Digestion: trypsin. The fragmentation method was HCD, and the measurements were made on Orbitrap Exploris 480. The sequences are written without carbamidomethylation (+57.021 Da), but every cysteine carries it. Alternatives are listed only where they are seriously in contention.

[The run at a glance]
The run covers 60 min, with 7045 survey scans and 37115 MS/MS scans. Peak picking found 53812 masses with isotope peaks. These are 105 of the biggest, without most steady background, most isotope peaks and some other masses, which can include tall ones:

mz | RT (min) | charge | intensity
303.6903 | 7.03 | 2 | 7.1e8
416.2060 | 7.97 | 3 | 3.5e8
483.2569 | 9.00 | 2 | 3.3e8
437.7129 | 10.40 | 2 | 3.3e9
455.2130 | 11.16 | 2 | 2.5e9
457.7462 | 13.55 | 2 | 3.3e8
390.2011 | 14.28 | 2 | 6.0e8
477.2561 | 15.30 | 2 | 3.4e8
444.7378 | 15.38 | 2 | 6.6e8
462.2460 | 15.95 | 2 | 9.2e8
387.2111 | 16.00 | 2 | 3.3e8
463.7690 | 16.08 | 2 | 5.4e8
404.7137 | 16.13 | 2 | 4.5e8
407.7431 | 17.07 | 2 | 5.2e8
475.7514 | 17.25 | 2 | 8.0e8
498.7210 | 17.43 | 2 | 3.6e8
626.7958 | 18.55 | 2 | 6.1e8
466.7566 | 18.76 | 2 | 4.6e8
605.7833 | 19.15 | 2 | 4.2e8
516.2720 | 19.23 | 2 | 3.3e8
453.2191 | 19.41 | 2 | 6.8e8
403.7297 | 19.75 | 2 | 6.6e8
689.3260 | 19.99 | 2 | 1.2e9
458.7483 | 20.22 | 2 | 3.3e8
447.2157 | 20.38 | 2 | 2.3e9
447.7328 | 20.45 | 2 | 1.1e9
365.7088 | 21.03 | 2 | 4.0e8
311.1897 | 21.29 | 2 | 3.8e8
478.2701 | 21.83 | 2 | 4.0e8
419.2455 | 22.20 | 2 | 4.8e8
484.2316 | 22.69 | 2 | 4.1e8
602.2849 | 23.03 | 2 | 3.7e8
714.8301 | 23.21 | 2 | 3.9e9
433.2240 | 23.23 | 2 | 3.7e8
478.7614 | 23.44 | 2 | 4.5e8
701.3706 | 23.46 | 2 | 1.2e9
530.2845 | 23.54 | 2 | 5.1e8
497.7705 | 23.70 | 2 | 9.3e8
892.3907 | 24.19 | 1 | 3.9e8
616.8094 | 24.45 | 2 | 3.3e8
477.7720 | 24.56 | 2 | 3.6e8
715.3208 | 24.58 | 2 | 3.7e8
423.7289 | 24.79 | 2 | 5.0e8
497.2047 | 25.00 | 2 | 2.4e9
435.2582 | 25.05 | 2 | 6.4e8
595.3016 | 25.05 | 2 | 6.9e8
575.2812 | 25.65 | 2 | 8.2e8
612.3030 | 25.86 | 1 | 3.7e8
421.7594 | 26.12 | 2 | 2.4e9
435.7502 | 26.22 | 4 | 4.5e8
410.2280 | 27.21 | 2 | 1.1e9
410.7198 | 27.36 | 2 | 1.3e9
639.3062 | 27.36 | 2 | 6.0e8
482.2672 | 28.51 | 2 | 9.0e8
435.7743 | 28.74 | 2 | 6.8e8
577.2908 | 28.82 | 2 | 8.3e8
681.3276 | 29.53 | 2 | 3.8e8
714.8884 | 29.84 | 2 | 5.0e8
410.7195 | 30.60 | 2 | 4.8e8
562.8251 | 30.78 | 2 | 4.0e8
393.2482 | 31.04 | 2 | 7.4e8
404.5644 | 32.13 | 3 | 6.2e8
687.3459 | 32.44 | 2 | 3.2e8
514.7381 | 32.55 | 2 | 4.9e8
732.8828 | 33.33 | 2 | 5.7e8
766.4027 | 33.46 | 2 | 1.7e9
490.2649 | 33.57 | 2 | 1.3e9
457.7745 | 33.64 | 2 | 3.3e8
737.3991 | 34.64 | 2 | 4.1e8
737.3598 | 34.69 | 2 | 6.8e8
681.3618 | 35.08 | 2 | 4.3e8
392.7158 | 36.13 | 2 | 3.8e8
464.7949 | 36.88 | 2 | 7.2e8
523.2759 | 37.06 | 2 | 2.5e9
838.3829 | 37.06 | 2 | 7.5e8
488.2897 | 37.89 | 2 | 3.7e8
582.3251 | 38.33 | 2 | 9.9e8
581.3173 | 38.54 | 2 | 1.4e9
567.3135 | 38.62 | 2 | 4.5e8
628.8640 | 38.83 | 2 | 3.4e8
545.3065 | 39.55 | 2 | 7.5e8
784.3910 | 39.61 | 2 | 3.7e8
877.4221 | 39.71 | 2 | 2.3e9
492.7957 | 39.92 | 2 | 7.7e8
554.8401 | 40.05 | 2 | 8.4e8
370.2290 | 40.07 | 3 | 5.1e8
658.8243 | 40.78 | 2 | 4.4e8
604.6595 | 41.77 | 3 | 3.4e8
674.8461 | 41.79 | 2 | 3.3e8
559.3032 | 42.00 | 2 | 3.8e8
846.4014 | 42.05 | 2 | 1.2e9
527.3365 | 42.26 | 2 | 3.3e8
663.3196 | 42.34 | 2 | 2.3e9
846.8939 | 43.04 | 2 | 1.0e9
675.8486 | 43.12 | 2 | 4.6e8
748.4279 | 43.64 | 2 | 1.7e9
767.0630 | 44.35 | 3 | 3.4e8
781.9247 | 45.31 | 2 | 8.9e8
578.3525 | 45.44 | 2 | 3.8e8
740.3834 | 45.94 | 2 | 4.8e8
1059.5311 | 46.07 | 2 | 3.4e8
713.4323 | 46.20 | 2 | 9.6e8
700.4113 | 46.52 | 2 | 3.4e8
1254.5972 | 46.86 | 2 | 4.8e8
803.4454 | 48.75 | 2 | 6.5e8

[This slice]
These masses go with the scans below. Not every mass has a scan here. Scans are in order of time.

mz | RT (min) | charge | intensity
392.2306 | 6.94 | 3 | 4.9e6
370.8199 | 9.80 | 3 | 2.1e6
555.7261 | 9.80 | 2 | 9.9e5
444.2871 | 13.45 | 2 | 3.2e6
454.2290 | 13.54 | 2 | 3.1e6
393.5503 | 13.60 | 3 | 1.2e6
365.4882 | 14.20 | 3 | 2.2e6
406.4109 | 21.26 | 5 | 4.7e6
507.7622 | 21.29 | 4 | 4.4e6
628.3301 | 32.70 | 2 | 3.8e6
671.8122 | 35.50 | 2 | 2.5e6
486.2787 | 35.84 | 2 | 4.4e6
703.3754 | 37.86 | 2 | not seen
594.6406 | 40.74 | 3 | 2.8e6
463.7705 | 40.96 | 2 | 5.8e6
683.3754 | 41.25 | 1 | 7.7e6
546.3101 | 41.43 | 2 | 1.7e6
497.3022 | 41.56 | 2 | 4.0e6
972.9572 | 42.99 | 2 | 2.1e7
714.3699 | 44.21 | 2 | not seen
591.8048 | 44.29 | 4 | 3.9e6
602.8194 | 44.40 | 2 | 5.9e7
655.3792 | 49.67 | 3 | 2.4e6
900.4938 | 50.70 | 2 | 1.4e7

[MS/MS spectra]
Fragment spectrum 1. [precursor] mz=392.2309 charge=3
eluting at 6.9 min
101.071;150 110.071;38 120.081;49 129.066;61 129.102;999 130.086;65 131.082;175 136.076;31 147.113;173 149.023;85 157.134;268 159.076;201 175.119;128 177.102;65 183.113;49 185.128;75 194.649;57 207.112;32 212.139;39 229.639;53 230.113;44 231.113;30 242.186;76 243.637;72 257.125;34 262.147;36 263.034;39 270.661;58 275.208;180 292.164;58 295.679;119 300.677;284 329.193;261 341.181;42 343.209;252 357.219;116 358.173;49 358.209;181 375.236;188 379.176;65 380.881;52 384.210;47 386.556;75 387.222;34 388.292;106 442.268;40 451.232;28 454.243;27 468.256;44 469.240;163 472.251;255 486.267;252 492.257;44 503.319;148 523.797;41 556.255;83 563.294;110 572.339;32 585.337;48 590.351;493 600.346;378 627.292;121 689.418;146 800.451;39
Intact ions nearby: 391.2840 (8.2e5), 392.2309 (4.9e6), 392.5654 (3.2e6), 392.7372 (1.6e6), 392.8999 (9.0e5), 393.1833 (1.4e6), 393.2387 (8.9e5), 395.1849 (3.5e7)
Fragment assignments: 147.11 (y1+) | 275.21 (y2+) | 388.29 (y3+) | 194.65 (y3++) | 503.32 (y4+) | 590.35 (y5+) | 295.68 (y5++) | 689.42 (y6+) | 523.80 (y10++) | 358.21 (b4+) | 486.27 (b5+) | 243.64 (b5++) | 585.34 (b6+) | 129.10 (y1-H2O+) | 130.09 (y1-NH3+) | 572.34 (y5-H2O+) | 800.45 (y7-NH3+) | 212.14 (b2-H2O+) | 341.18 (b4-NH3+) | 468.26 (b5-H2O+) | 469.24 (b5-NH3+) | 386.56 (p-NH3+++) | 230.11 (int(TGA)) | 257.13 (int(GAQ)) | 358.17 (int(TGAQ)) | 101.07 (immonium Q)
Peptide candidates:
  KTGAQVSDIKK - 99%

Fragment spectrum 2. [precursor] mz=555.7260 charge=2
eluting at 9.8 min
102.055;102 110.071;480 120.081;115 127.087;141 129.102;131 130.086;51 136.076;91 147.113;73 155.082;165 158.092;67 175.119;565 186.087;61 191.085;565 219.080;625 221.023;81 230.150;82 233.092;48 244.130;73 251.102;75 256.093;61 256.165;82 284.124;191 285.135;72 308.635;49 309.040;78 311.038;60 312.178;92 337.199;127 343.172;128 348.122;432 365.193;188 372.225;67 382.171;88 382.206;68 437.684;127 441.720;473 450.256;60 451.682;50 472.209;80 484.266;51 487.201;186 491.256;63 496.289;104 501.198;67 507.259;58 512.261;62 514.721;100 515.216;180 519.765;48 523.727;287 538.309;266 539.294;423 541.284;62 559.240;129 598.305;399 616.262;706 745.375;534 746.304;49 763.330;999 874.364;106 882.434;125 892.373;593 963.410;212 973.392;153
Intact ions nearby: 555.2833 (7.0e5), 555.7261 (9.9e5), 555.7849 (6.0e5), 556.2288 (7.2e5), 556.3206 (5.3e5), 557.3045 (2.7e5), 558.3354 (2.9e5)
Fragment assignments: 175.12 (y1+) | 312.18 (y2+) | 472.21 (y3+) | 559.24 (y4+) | 616.26 (y5+) | 308.64 (y5++) | 763.33 (y6+) | 382.17 (y6++) | 892.37 (y7+) | 963.41 (y8+) | 219.08 (b2+) | 348.12 (b3+) | 158.09 (y1-NH3+) | 746.30 (y6-NH3+) | 874.36 (y7-H2O+) | 437.68 (y7-H2O++) | 155.08 (b2-CH4SO+) | 284.12 (b3-CH4SO+) | 191.09 (a2+) | 523.73 (p-CH4SO++) | 102.06 (immonium E) | 110.07 (immonium H) | 120.08 (immonium F)
Peptide candidates:
  M[Oxidation]AEFGSCHR - 99%
Likely interfering peptide: AGVHFGHQTR [z=2] - 365.19 (b4+) | 512.26 (b5+) | 541.28 (y4+) | 598.31 (y5+) | 745.38 (y6+) | 882.43 (y7+)

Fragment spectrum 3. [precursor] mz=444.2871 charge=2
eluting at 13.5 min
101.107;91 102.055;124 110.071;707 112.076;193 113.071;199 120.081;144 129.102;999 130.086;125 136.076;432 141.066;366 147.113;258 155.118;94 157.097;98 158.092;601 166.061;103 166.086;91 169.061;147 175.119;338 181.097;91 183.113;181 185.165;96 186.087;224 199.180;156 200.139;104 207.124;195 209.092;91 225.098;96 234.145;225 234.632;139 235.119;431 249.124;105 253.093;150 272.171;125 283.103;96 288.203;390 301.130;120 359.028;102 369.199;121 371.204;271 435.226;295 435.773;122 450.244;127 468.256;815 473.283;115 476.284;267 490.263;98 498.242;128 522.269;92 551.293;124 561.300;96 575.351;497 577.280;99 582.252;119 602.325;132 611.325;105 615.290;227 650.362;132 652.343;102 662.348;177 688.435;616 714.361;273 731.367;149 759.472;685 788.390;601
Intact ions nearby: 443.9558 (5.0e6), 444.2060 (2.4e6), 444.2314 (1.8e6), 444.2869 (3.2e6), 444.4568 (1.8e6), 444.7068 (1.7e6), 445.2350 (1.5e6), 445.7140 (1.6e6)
Fragment assignments: 175.12 (y1+) | 476.28 (y4+) | 575.35 (y5+) | 688.44 (y6+) | 759.47 (y7+) | 200.14 (b2+) | 158.09 (y1-NH3+) | 183.11 (b2-NH3+) | 101.11 (a1+) | 435.77 (p-NH3++)
Peptide candidates:
  KAIVITSR - 99%
Likely interfering peptide: NANSAYHDSVVM[Oxidation]PHSK [z=4] - 147.11 (y1+) | 186.09 (b2+) | 234.15 (y2+) | 371.20 (y3+) | 468.26 (y4+) | 615.29 (y5+) | 714.36 (y6+)

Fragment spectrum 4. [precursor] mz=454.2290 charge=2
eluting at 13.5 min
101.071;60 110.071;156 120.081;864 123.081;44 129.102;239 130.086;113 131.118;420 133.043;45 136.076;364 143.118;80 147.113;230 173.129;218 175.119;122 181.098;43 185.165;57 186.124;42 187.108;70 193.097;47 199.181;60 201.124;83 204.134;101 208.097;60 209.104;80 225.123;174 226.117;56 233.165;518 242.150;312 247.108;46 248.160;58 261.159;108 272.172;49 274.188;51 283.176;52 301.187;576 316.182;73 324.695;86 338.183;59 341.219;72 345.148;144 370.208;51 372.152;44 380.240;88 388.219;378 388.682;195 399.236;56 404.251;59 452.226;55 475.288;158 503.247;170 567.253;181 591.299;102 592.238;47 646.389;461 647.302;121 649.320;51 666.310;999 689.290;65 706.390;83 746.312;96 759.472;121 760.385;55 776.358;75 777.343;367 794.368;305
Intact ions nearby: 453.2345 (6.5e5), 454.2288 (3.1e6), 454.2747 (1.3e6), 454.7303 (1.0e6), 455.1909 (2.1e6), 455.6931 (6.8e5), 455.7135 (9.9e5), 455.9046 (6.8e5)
Fragment assignments: 147.11 (y1+) | 204.13 (y2+) | 301.19 (y3+) | 388.22 (y4+) | 503.25 (y5+) | 666.31 (y6+) | 794.37 (y7+) | 242.15 (b2+) | 129.10 (y1-H2O+) | 130.09 (y1-NH3+) | 186.12 (y2-H2O+) | 187.11 (y2-NH3+) | 283.18 (y3-H2O+) | 370.21 (y4-H2O+) | 776.36 (y7-H2O+) | 777.34 (y7-NH3+) | 388.68 (y7-H2O++) | 225.12 (b2-NH3+) | 101.07 (immonium Q) | 136.08 (immonium Y)
Peptide candidates:
  IQYDSPGK - 99%

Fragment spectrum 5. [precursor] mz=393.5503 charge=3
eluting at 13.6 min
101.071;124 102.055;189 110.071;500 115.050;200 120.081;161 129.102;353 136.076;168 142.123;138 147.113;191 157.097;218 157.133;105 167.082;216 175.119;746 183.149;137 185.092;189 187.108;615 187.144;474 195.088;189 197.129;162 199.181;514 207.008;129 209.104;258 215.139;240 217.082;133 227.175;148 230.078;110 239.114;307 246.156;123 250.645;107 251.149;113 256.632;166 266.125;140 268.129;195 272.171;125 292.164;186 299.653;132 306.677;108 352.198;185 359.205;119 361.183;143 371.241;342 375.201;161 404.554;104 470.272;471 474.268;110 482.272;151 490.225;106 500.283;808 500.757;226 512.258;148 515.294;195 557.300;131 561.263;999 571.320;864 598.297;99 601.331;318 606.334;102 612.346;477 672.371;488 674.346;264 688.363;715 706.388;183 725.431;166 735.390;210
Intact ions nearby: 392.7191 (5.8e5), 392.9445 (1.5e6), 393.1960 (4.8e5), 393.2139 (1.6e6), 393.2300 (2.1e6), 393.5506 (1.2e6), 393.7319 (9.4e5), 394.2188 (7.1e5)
Fragment assignments: 175.12 (y1+) | 515.29 (y4+) | 612.35 (y5+) | 306.68 (y5++) | 725.43 (y6+) | 482.27 (y8++) | 187.11 (a2+) | 110.07 (immonium H)
Peptide candidates:
  DVTHLPPKDR with an M+1 precursor - 85%

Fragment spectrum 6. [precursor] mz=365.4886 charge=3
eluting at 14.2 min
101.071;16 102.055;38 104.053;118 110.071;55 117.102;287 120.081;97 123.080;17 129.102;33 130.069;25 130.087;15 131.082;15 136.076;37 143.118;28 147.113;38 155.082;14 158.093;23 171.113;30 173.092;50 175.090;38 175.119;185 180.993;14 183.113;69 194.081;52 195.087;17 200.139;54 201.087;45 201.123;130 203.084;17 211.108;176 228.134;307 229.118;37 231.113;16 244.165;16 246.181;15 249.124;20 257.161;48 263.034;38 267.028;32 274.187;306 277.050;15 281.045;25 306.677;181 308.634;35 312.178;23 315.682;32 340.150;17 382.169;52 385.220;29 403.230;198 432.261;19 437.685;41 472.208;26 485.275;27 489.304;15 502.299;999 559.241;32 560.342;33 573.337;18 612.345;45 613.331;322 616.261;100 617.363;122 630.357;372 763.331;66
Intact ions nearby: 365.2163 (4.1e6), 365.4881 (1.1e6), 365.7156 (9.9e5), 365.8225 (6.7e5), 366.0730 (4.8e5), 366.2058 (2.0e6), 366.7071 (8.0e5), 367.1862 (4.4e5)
Compared with scan 2, the neutral mass is about 15.99 Da lighter. The peaks in common include scan 2's y1+, y2+, y3+, y4+, y5+, y5++, y6+ and y6++. Moved by the same mass: that scan's b2+ to 203.08.
Fragment assignments: 175.12 (y1+) | 312.18 (y2+) | 472.21 (y3+) | 559.24 (y4+) | 616.26 (y5+) | 308.63 (y5++) | 763.33 (y6+) | 382.17 (y6++) | 203.08 (b2+) | 158.09 (y1-NH3+) | 437.69 (y7-H2O++) | 175.09 (a2+) | 102.06 (immonium E) | 104.05 (immonium M) | 110.07 (immonium H) | 120.08 (immonium F)
Peptide candidates:
  MAEFGSCHR - 99%

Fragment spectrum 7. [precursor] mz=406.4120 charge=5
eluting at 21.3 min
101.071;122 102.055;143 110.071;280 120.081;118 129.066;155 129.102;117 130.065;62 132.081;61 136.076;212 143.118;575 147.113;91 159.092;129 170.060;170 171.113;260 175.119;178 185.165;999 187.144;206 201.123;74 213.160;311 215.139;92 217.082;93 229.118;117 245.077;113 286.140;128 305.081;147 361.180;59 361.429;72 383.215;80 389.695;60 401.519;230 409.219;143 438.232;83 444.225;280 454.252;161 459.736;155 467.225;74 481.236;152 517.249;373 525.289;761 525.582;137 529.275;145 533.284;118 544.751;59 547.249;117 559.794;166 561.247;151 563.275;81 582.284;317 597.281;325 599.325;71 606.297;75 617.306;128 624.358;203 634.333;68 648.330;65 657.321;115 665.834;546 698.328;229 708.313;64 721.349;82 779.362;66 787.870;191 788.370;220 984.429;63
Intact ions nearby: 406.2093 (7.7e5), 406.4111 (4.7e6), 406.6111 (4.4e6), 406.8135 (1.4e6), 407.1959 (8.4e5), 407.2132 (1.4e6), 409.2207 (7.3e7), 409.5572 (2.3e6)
Fragment assignments: 175.12 (y1+) | 383.22 (y3+) | 454.25 (y4+) | 525.29 (y5+) | 624.36 (y6+) | 438.23 (y8++) | 559.79 (y10++) | 617.31 (y11++) | 665.83 (y12++) | 444.23 (y12+++) | 787.87 (y14++) | 525.58 (y14+++) | 563.28 (y15+++) | 582.28 (y16+++) | 213.16 (b2+) | 657.32 (y12-NH3++) | 721.35 (y13-H2O++) | 779.36 (y14-NH3++) | 185.17 (a2+) | 101.07 (int(AG-CO)) | 129.07 (int(AG)) | 143.12 (int(VA-CO)) | 171.11 (int(VA)) | 201.12 (int(LD-CO)) | 217.08 (int(DE-CO)) | 229.12 (int(LD)) | 245.08 (int(DE)) | 286.14 (int(GLD)) | 102.06 (immonium E) | 110.07 (immonium H) | 788.37 (y14++ iso1)
Peptide candidates:
  LVAGLDEPDKDNHVAAHAR - 99%

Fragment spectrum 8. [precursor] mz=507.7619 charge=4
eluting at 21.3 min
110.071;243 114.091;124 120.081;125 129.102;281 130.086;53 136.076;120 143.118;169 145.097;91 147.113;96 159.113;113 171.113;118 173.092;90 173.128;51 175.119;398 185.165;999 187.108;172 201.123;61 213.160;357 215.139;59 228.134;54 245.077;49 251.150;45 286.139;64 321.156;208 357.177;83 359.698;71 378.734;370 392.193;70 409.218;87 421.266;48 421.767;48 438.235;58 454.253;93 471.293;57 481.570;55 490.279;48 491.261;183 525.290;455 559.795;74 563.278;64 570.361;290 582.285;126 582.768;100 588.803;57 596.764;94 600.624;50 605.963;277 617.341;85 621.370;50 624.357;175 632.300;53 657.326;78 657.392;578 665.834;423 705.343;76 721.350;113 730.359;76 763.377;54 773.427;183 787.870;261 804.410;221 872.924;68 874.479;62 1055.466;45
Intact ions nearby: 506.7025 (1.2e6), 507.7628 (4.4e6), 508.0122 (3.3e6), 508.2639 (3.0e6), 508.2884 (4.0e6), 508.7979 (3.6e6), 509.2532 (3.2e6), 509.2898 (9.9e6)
Same neutral mass as scan 7, at another charge and at about the same time. Shared peaks include scan 7's y5+, y6+, y8++, y10++, y12++, y14++, y15+++ and y16+++.
Fragment assignments: 175.12 (y1+) | 454.25 (y4+) | 525.29 (y5+) | 624.36 (y6+) | 438.24 (y8++) | 559.80 (y10++) | 665.83 (y12++) | 730.36 (y13++) | 787.87 (y14++) | 563.28 (y15+++) | 872.92 (y16++) | 582.29 (y16+++) | 605.96 (y17+++) | 213.16 (b2+) | 657.33 (y12-NH3++) | 721.35 (y13-H2O++) | 185.17 (a2+) | 143.12 (int(VA-CO)) | 171.11 (int(VA)) | 228.13 (int(VAG)) | 245.08 (int(DE)) | 286.14 (int(GLD)) | 357.18 (int(AGLD)) | 110.07 (immonium H)
Peptide candidates:
  LVAGLDEPDKDNHVAAHAR - 99%

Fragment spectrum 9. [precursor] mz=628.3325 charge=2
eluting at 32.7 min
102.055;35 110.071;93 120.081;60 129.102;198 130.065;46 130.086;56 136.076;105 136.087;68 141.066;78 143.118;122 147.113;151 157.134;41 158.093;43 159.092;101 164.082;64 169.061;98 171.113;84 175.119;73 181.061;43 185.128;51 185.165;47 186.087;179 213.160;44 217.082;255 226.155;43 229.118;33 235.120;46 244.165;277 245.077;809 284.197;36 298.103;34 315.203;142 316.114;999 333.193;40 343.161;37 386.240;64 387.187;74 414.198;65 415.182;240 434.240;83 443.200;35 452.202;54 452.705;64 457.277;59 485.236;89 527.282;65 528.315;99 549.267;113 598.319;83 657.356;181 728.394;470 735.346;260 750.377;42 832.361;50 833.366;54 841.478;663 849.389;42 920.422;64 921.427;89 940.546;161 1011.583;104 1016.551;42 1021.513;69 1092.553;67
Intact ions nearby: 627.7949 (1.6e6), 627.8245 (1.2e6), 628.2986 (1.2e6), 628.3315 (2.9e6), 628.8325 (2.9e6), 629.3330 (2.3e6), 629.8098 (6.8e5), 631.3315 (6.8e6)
Fragment assignments: 147.11 (y1+) | 244.17 (y2+) | 315.20 (y3+) | 386.24 (y4+) | 457.28 (y5+) | 528.32 (y6+) | 657.36 (y7+) | 728.39 (y8+) | 841.48 (y9+) | 940.55 (y10+) | 1011.58 (y11+) | 245.08 (b2+) | 316.11 (b3+) | 415.18 (b4+) | 129.10 (y1-H2O+) | 130.09 (y1-NH3+) | 226.16 (y2-H2O+) | 298.10 (b3-H2O+) | 217.08 (a2+) | 387.19 (a4+) | 143.12 (int(AV-CO)) | 157.13 (int(IA-CO)) | 171.11 (int(AV)) | 185.13 (int(IA)) | 185.17 (int(VI-CO)) | 213.16 (int(VI)) | 284.20 (int(AVI)) | 343.16 (int(AEAA)) | 102.06 (immonium E)
Peptide candidates:
  DEAVIAEAAAAPK - 99%

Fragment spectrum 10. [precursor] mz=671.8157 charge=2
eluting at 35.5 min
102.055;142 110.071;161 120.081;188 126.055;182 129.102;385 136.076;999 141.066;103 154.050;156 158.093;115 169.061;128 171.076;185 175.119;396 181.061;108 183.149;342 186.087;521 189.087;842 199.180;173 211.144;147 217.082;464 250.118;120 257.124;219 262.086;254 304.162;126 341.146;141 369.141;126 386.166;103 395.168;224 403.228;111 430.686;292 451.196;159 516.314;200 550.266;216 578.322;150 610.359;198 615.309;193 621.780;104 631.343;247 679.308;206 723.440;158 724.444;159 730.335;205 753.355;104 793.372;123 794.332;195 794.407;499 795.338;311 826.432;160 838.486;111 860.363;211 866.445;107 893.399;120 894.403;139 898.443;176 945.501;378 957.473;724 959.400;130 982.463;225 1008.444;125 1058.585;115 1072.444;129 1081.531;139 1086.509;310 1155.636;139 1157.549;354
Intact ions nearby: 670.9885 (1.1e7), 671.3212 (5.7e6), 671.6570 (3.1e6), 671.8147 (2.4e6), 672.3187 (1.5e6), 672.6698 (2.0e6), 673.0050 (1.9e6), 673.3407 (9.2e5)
Fragment assignments: 175.12 (y1+) | 304.16 (y2+) | 403.23 (y3+) | 516.31 (y4+) | 631.34 (y5+) | 794.41 (y6+) | 957.47 (y7+) | 1086.51 (y8+) | 1157.55 (y9+) | 186.09 (b2+) | 257.12 (b3+) | 386.17 (b4+) | 169.06 (b2-NH3+) | 369.14 (b4-NH3+) | 158.09 (a2+) | 102.06 (immonium E) | 136.08 (immonium Y)
Peptide candidates:
  ANAEYYDIVER - 99%
Likely interfering peptide: SEPIKGDVLNYDEVM[Oxidation]ER [z=3] - 217.08 (b2+) | 451.20 (y3+) | 550.27 (y4+) | 679.31 (y5+) | 794.33 (y6+) | 826.43 (b8+)

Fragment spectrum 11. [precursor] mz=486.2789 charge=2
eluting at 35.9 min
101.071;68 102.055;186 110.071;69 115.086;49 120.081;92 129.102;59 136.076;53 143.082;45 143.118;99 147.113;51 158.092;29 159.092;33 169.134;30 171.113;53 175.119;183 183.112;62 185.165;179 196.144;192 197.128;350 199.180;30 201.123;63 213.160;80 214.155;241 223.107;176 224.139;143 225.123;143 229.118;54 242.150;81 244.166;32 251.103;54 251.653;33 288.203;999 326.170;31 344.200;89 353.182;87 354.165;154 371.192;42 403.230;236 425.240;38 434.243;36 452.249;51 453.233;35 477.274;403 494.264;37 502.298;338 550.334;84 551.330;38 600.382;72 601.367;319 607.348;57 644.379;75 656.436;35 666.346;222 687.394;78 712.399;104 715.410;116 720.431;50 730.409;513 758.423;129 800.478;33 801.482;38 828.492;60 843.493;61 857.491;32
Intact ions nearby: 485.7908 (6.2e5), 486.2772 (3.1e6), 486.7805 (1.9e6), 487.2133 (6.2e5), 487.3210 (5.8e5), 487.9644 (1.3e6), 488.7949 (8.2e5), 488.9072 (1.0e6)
Fragment assignments: 175.12 (y1+) | 288.20 (y2+) | 403.23 (y3+) | 502.30 (y4+) | 251.65 (y4++) | 601.37 (y5+) | 730.41 (y6+) | 843.49 (y7+) | 242.15 (b2+) | 371.19 (b3+) | 158.09 (y1-NH3+) | 712.40 (y6-H2O+) | 224.14 (b2-H2O+) | 225.12 (b2-NH3+) | 353.18 (b3-H2O+) | 354.17 (b3-NH3+) | 452.25 (b4-H2O+) | 453.23 (b4-NH3+) | 666.35 (b6-H2O+) | 101.07 (a1+) | 214.16 (a2+) | 477.27 (p-H2O++) | 201.12 (int(EV-CO)) | 229.12 (int(EV)) | 102.06 (immonium E)
Peptide candidates:
  QLEVVDLR - 99%

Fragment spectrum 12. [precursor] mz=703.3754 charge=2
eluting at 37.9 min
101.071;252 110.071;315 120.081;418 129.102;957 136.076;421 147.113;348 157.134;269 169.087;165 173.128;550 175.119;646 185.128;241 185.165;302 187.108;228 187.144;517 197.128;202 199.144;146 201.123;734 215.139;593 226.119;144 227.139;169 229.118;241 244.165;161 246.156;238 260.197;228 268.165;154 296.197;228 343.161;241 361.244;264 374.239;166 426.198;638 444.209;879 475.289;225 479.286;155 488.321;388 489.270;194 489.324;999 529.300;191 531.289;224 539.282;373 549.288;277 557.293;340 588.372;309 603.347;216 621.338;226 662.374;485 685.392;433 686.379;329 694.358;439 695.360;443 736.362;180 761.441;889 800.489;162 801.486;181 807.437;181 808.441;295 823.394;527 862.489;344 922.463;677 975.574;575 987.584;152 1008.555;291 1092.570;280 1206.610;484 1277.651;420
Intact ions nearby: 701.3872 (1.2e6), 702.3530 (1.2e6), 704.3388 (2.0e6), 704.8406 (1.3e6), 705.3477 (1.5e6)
Fragment assignments: 175.12 (y1+) | 246.16 (y2+) | 621.34 (y5+) | 736.36 (y6+) | 823.39 (y7+) | 922.46 (y8+) | 1092.57 (y10+) | 1206.61 (y11+) | 1277.65 (y12+) | 120.08 (immonium F)
Peptide candidates:
  KANGLVSDVFEAR - 99%

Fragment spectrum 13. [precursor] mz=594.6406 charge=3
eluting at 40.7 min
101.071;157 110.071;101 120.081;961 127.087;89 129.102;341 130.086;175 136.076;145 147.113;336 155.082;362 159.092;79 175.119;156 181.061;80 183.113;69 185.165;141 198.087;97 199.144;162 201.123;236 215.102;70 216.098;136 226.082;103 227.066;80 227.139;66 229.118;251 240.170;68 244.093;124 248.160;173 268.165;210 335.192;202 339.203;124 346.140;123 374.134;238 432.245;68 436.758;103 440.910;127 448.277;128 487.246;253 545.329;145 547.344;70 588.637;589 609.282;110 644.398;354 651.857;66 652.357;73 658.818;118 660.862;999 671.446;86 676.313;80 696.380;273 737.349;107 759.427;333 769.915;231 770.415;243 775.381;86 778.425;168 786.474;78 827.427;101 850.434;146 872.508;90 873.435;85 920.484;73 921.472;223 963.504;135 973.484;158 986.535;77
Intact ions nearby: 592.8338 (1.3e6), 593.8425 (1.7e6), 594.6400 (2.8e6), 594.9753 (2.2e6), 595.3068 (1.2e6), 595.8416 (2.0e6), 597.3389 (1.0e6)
Fragment assignments: 147.11 (y1+) | 248.16 (y2+) | 335.19 (y3+) | 448.28 (y4+) | 547.34 (y5+) | 660.86 (y11++) | 696.38 (y12++) | 769.92 (y13++) | 827.43 (y14++) | 244.09 (b2+) | 129.10 (y1-H2O+) | 130.09 (y1-NH3+) | 159.09 (y3-H2O++) | 651.86 (y11-H2O++) | 226.08 (b2-H2O+) | 227.07 (b2-NH3+) | 374.13 (b3-NH3+) | 609.28 (b10-H2O++) | 658.82 (b11-H2O++) | 101.07 (a1+) | 216.10 (a2+) | 588.64 (p-H2O+++) | 183.11 (int(LS-H2O)) | 201.12 (int(LS)) | 120.08 (immonium F) | 136.08 (immonium Y) | 652.36 (y11-H2O++ iso1) | 770.42 (y13++ iso1)
Peptide candidates:
  QDFAPYRDELVLSTK - 99%

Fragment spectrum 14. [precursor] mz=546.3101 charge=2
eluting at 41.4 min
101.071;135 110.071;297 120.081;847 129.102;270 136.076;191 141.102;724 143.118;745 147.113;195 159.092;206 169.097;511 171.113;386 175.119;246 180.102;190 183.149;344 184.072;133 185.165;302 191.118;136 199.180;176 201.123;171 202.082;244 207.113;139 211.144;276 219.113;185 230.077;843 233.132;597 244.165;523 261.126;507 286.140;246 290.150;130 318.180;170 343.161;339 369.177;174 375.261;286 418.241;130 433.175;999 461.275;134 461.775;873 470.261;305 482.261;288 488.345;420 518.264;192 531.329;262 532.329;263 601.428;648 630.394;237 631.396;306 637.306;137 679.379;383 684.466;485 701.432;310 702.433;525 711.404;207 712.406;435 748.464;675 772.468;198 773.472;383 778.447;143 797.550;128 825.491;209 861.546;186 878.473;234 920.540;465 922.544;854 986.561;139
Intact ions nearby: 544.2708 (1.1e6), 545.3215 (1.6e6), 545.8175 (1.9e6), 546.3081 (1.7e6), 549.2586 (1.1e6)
Fragment assignments: 175.12 (y1+) | 679.38 (y5+) | 778.45 (y6+) | 136.08 (immonium Y)
Peptide candidates:
  EALVLEVYR - 45%
  M[Oxidation]LGISINSLK - 10%

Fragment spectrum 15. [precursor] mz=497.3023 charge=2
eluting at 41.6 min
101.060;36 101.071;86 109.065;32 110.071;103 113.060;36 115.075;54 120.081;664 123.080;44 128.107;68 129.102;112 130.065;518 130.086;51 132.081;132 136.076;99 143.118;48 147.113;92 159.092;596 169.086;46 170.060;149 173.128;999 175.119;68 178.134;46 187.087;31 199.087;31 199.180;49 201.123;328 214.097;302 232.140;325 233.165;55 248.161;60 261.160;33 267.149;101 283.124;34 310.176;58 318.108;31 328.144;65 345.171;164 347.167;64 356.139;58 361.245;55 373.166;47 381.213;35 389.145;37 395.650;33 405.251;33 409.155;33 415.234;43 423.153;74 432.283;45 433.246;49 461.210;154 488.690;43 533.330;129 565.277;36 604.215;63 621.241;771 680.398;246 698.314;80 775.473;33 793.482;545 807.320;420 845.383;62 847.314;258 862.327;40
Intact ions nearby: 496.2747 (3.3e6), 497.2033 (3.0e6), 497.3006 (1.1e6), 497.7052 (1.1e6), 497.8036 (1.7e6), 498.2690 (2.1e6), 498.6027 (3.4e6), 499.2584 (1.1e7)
Fragment assignments: 147.11 (y1+) | 248.16 (y2+) | 361.25 (y3+) | 432.28 (y4+) | 533.33 (y5+) | 680.40 (y6+) | 793.48 (y7+) | 201.12 (b2+) | 129.10 (y1-H2O+) | 130.09 (y1-NH3+) | 775.47 (y7-H2O+) | 173.13 (a2+) | 433.25 (int(LFTA)) | 120.08 (immonium F)
Peptide candidates:
  TVLFTALTK - 99%

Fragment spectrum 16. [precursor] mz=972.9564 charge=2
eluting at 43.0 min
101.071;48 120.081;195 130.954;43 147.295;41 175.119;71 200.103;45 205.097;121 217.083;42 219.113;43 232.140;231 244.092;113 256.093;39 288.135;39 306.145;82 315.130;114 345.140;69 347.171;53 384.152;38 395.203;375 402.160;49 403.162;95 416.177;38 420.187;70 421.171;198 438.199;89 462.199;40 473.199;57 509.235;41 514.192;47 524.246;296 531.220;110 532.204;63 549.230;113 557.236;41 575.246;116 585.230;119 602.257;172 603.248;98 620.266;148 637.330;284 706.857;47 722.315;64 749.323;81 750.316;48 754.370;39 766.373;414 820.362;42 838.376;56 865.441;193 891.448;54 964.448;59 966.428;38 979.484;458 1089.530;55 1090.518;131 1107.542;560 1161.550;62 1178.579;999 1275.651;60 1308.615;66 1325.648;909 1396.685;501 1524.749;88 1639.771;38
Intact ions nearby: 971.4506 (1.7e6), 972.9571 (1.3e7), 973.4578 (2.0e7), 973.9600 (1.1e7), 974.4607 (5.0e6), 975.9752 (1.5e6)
Fragment assignments: 175.12 (y1+) | 232.14 (y2+) | 395.20 (y3+) | 524.25 (y4+) | 637.33 (y5+) | 766.37 (y6+) | 865.44 (y7+) | 979.48 (y8+) | 1107.54 (y9+) | 1178.58 (y10+) | 1325.65 (y11+) | 1396.69 (y12+) | 1524.75 (y13+) | 1639.77 (y14+) | 205.10 (b2+) | 306.15 (b3+) | 421.17 (b4+) | 549.23 (b5+) | 620.27 (b6+) | 838.38 (b8+) | 966.43 (b9+) | 1089.53 (y9-H2O+) | 1090.52 (y9-NH3+) | 1308.62 (y11-NH3+) | 288.14 (b3-H2O+) | 403.16 (b4-H2O+) | 531.22 (b5-H2O+) | 532.20 (b5-NH3+) | 602.26 (b6-H2O+) | 749.32 (b7-H2O+) | 750.32 (b7-NH3+) | 820.36 (b8-H2O+) | 964.45 (p-NH3++) | 200.10 (int(QA)) | 217.08 (int(TD)) | 219.11 (int(AF)) | 244.09 (int(DQ)) | 315.13 (int(DQA)) | 345.14 (int(TDQ)) | 347.17 (int(QAF)) | 402.16 (int(GTDQ)) | 416.18 (int(TDQA)) | 462.20 (int(DQAF)) | 101.07 (immonium Q) | 120.08 (immonium F)
Peptide candidates:
  FGTDQAFAQNVELEYGR - 99%

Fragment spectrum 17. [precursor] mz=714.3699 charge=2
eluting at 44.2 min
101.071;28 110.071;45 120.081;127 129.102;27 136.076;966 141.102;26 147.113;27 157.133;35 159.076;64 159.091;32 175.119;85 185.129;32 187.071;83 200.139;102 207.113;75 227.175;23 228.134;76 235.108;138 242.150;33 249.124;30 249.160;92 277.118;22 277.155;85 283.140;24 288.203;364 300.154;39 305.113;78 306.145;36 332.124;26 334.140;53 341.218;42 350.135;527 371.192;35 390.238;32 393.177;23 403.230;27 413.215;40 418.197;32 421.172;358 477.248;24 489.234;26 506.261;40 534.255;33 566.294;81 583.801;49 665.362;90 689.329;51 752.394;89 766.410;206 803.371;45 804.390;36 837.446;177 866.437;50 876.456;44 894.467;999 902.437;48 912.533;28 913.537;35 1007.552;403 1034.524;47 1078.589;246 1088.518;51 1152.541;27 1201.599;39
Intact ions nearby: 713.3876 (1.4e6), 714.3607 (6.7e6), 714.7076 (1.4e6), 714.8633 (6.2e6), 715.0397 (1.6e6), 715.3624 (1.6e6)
Fragment assignments: 175.12 (y1+) | 288.20 (y2+) | 403.23 (y3+) | 566.29 (y4+) | 665.36 (y5+) | 766.41 (y6+) | 837.45 (y7+) | 894.47 (y8+) | 1007.55 (y9+) | 1078.59 (y10+) | 187.07 (b2+) | 350.14 (b3+) | 421.17 (b4+) | 534.26 (b5+) | 876.46 (y8-H2O+) | 332.12 (b3-H2O+) | 159.08 (a2+) | 393.18 (a4+) | 506.26 (a5+) | 157.13 (int(AL-CO)) | 185.13 (int(AL)) | 207.11 (int(AY-CO)) | 235.11 (int(AY)) | 242.15 (int(ALG)) | 306.15 (int(AYA)) | 136.08 (immonium Y)
Peptide candidates:
  DAYALGATVYDLR - 90%

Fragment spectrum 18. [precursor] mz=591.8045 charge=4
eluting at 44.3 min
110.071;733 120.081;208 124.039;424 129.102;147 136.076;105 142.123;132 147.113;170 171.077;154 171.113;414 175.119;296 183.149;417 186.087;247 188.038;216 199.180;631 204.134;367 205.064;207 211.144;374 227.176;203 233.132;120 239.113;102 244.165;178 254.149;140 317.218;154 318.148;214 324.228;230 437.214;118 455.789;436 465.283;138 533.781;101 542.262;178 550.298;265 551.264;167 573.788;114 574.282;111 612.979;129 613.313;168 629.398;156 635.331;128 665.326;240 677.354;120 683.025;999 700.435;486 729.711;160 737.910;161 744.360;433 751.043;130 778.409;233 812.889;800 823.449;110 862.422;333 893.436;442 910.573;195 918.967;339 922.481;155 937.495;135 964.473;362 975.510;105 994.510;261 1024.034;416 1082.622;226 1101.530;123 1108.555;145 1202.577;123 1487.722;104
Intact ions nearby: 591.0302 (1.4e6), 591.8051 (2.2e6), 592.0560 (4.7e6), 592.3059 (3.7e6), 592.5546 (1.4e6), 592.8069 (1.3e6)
Fragment assignments: 175.12 (y1+) | 437.21 (y3+) | 550.30 (y4+) | 665.33 (y5+) | 778.41 (y6+) | 893.44 (y7+) | 964.47 (y8+) | 1101.53 (y9+) | 551.26 (y9++) | 1202.58 (y10+) | 1487.72 (y13+) | 744.36 (y13++) | 812.89 (y14++) | 542.26 (y14+++) | 862.42 (y15++) | 918.97 (y16++) | 612.98 (y16+++) | 975.51 (y17++) | 1024.03 (y18++) | 683.03 (y18+++) | 751.04 (y20+++) | 171.11 (b2+) | 318.15 (b3+) | 254.15 (b3-CH4SO+) | 183.15 (int(PL-CO)) | 199.18 (int(LL-CO)) | 205.06 (int(GM[Oxidation])) | 211.14 (int(PL)) | 227.18 (int(LL)) | 239.11 (int(TH)) | 324.23 (int(PLL)) | 110.07 (immonium H) | 120.08 (immonium F) | 613.31 (y16+++ iso1)
Peptide candidates:
  IGM[Oxidation]PLLVHGEVTHADIDIFDR - 80%
  LGM[Oxidation]PLLVHGEVTHADIDIFDR - 20%

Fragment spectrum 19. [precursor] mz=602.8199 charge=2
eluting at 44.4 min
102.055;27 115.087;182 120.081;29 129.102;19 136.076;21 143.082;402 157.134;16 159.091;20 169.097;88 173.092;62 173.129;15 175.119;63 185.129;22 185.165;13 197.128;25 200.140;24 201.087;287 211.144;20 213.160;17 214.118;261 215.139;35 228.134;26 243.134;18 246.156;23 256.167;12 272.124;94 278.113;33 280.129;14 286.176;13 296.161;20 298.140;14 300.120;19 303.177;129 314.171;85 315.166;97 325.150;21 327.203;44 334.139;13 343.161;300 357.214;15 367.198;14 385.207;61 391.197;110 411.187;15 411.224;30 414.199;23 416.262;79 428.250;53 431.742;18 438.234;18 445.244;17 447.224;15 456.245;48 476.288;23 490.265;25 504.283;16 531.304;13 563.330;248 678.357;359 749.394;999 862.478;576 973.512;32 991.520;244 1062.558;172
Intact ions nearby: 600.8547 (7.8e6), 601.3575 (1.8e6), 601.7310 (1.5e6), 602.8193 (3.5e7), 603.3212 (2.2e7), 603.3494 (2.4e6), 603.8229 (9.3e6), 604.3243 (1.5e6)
Fragment assignments: 175.12 (y1+) | 246.16 (y2+) | 303.18 (y3+) | 416.26 (y4+) | 563.33 (y5+) | 678.36 (y6+) | 749.39 (y7+) | 862.48 (y8+) | 431.74 (y8++) | 991.52 (y9+) | 1062.56 (y10+) | 143.08 (b2+) | 214.12 (b3+) | 343.16 (b4+) | 456.25 (b5+) | 973.51 (y9-H2O+) | 325.15 (b4-H2O+) | 438.23 (b5-H2O+) | 115.09 (a2+) | 315.17 (a4+) | 428.25 (a5+) | 157.13 (int(IA-CO)) | 173.09 (int(AE-CO)) | 185.13 (int(IA)) | 201.09 (int(AE)) | 215.14 (int(EI-CO)) | 243.13 (int(EI)) | 272.12 (int(AAE)) | 296.16 (int(AEI-H2O)) | 314.17 (int(AEI)) | 334.14 (int(ADF)) | 385.21 (int(AAEI)) | 447.22 (int(IADF)) | 102.06 (immonium E) | 120.08 (immonium F)
Peptide candidates:
  AAAEIADFLGAR - 99%

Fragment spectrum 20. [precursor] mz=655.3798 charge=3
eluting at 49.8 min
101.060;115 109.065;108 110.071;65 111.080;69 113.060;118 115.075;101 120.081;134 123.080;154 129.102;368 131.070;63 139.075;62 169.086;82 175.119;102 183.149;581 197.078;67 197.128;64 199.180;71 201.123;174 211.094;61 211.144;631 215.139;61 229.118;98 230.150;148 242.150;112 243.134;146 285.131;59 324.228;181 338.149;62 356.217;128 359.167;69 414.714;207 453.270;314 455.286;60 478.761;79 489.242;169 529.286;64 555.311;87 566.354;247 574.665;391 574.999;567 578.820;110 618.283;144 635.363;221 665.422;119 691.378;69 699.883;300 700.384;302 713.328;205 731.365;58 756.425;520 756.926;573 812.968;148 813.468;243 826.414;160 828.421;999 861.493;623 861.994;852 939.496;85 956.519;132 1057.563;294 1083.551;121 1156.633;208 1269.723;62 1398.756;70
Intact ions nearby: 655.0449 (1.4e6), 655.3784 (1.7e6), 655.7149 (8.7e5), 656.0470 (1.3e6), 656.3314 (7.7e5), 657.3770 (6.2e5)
Fragment assignments: 175.12 (y1+) | 489.24 (y5+) | 618.28 (y6+) | 731.37 (y7+) | 828.42 (y8+) | 414.71 (y8++) | 956.52 (y9+) | 478.76 (y9++) | 1057.56 (y10+) | 529.29 (y10++) | 1156.63 (y11+) | 578.82 (y11++) | 1269.72 (y12+) | 635.36 (y12++) | 1398.76 (y13+) | 699.88 (y13++) | 756.43 (y14++) | 812.97 (y15++) | 861.49 (y16++) | 574.67 (y16+++) | 242.15 (b3+) | 939.50 (y9-NH3+) | 324.23 (int(IPL)) | 356.22 (int(LIE)) | 453.27 (int(PLIE)) | 455.29 (int(IEIV)) | 566.35 (int(PLIEI)) | 665.42 (int(PLIEIV)) | 575.00 (y16+++ iso1) | 700.38 (y13++ iso1) | 756.93 (y14++ iso1) | 813.47 (y15++ iso1) | 861.99 (y16++ iso1)
Peptide candidates:
  AGIPLIEIVTKPIEGAGER with an M+1 precursor - 99%

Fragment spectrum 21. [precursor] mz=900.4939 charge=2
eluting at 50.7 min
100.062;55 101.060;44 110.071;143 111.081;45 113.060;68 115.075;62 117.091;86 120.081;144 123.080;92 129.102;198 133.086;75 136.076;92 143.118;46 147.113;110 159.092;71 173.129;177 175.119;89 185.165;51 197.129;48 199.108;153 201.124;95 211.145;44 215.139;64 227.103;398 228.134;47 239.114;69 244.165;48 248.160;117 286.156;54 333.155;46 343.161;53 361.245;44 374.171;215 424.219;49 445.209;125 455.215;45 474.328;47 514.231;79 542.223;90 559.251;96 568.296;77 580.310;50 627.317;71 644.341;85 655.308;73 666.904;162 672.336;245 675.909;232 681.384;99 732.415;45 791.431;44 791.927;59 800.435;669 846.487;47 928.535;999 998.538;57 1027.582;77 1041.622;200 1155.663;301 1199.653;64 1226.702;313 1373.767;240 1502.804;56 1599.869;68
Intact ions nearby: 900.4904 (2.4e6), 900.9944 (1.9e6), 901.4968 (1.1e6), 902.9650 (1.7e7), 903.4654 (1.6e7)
Fragment assignments: 147.11 (y1+) | 248.16 (y2+) | 361.25 (y3+) | 474.33 (y4+) | 732.42 (y6+) | 928.54 (y8+) | 1041.62 (y9+) | 1155.66 (y10+) | 1226.70 (y11+) | 1373.77 (y12+) | 1502.80 (y13+) | 1599.87 (y14+) | 800.44 (y14++) | 201.12 (b2+) | 129.10 (y1-H2O+) | 791.43 (y14-H2O++) | 791.93 (y14-NH3++) | 627.32 (b6-H2O+) | 173.13 (a2+) | 197.13 (int(PV)) | 199.11 (int(PE-CO)) | 211.15 (int(LP)) | 215.14 (int(IT)) | 227.10 (int(PE)) | 228.13 (int(NL)) | 333.16 (int(FAN)) | 374.17 (int(PEF)) | 445.21 (int(PEFA)) | 455.22 (int(PVEE)) | 559.25 (int(PEFAN)) | 568.30 (int(PVEEL)) | 672.34 (int(PEFANL)) | 681.38 (int(PVEELI)) | 120.08 (immonium F)
Peptide candidates:
  SLPEFANLPVEELITK - 99%

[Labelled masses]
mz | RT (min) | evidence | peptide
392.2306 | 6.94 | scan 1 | KTGAQVSDIKK
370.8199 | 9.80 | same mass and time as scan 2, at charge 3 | M[Oxidation]AEFGSCHR
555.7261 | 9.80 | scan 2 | M[Oxidation]AEFGSCHR
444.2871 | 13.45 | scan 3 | KAIVITSR
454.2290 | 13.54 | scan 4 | IQYDSPGK
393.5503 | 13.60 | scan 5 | DVTHLPPKDR with an M+1 precursor
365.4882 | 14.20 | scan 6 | MAEFGSCHR
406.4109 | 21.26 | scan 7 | LVAGLDEPDKDNHVAAHAR
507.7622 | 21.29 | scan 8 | LVAGLDEPDKDNHVAAHAR
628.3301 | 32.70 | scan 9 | DEAVIAEAAAAPK
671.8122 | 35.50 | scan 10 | ANAEYYDIVER
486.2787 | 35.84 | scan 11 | QLEVVDLR
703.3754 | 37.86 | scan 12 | KANGLVSDVFEAR
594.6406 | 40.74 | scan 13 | QDFAPYRDELVLSTK
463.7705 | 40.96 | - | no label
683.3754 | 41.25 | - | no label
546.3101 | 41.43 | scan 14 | EALVLEVYR (only a guess)
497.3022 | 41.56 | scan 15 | TVLFTALTK
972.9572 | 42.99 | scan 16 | FGTDQAFAQNVELEYGR
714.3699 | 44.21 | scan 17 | DAYALGATVYDLR
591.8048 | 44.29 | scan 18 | IGM[Oxidation]PLLVHGEVTHADIDIFDR (I or L uncertain)
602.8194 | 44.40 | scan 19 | AAAEIADFLGAR
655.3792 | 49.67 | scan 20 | AGIPLIEIVTKPIEGAGER with an M+1 precursor
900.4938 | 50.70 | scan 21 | SLPEFANLPVEELITK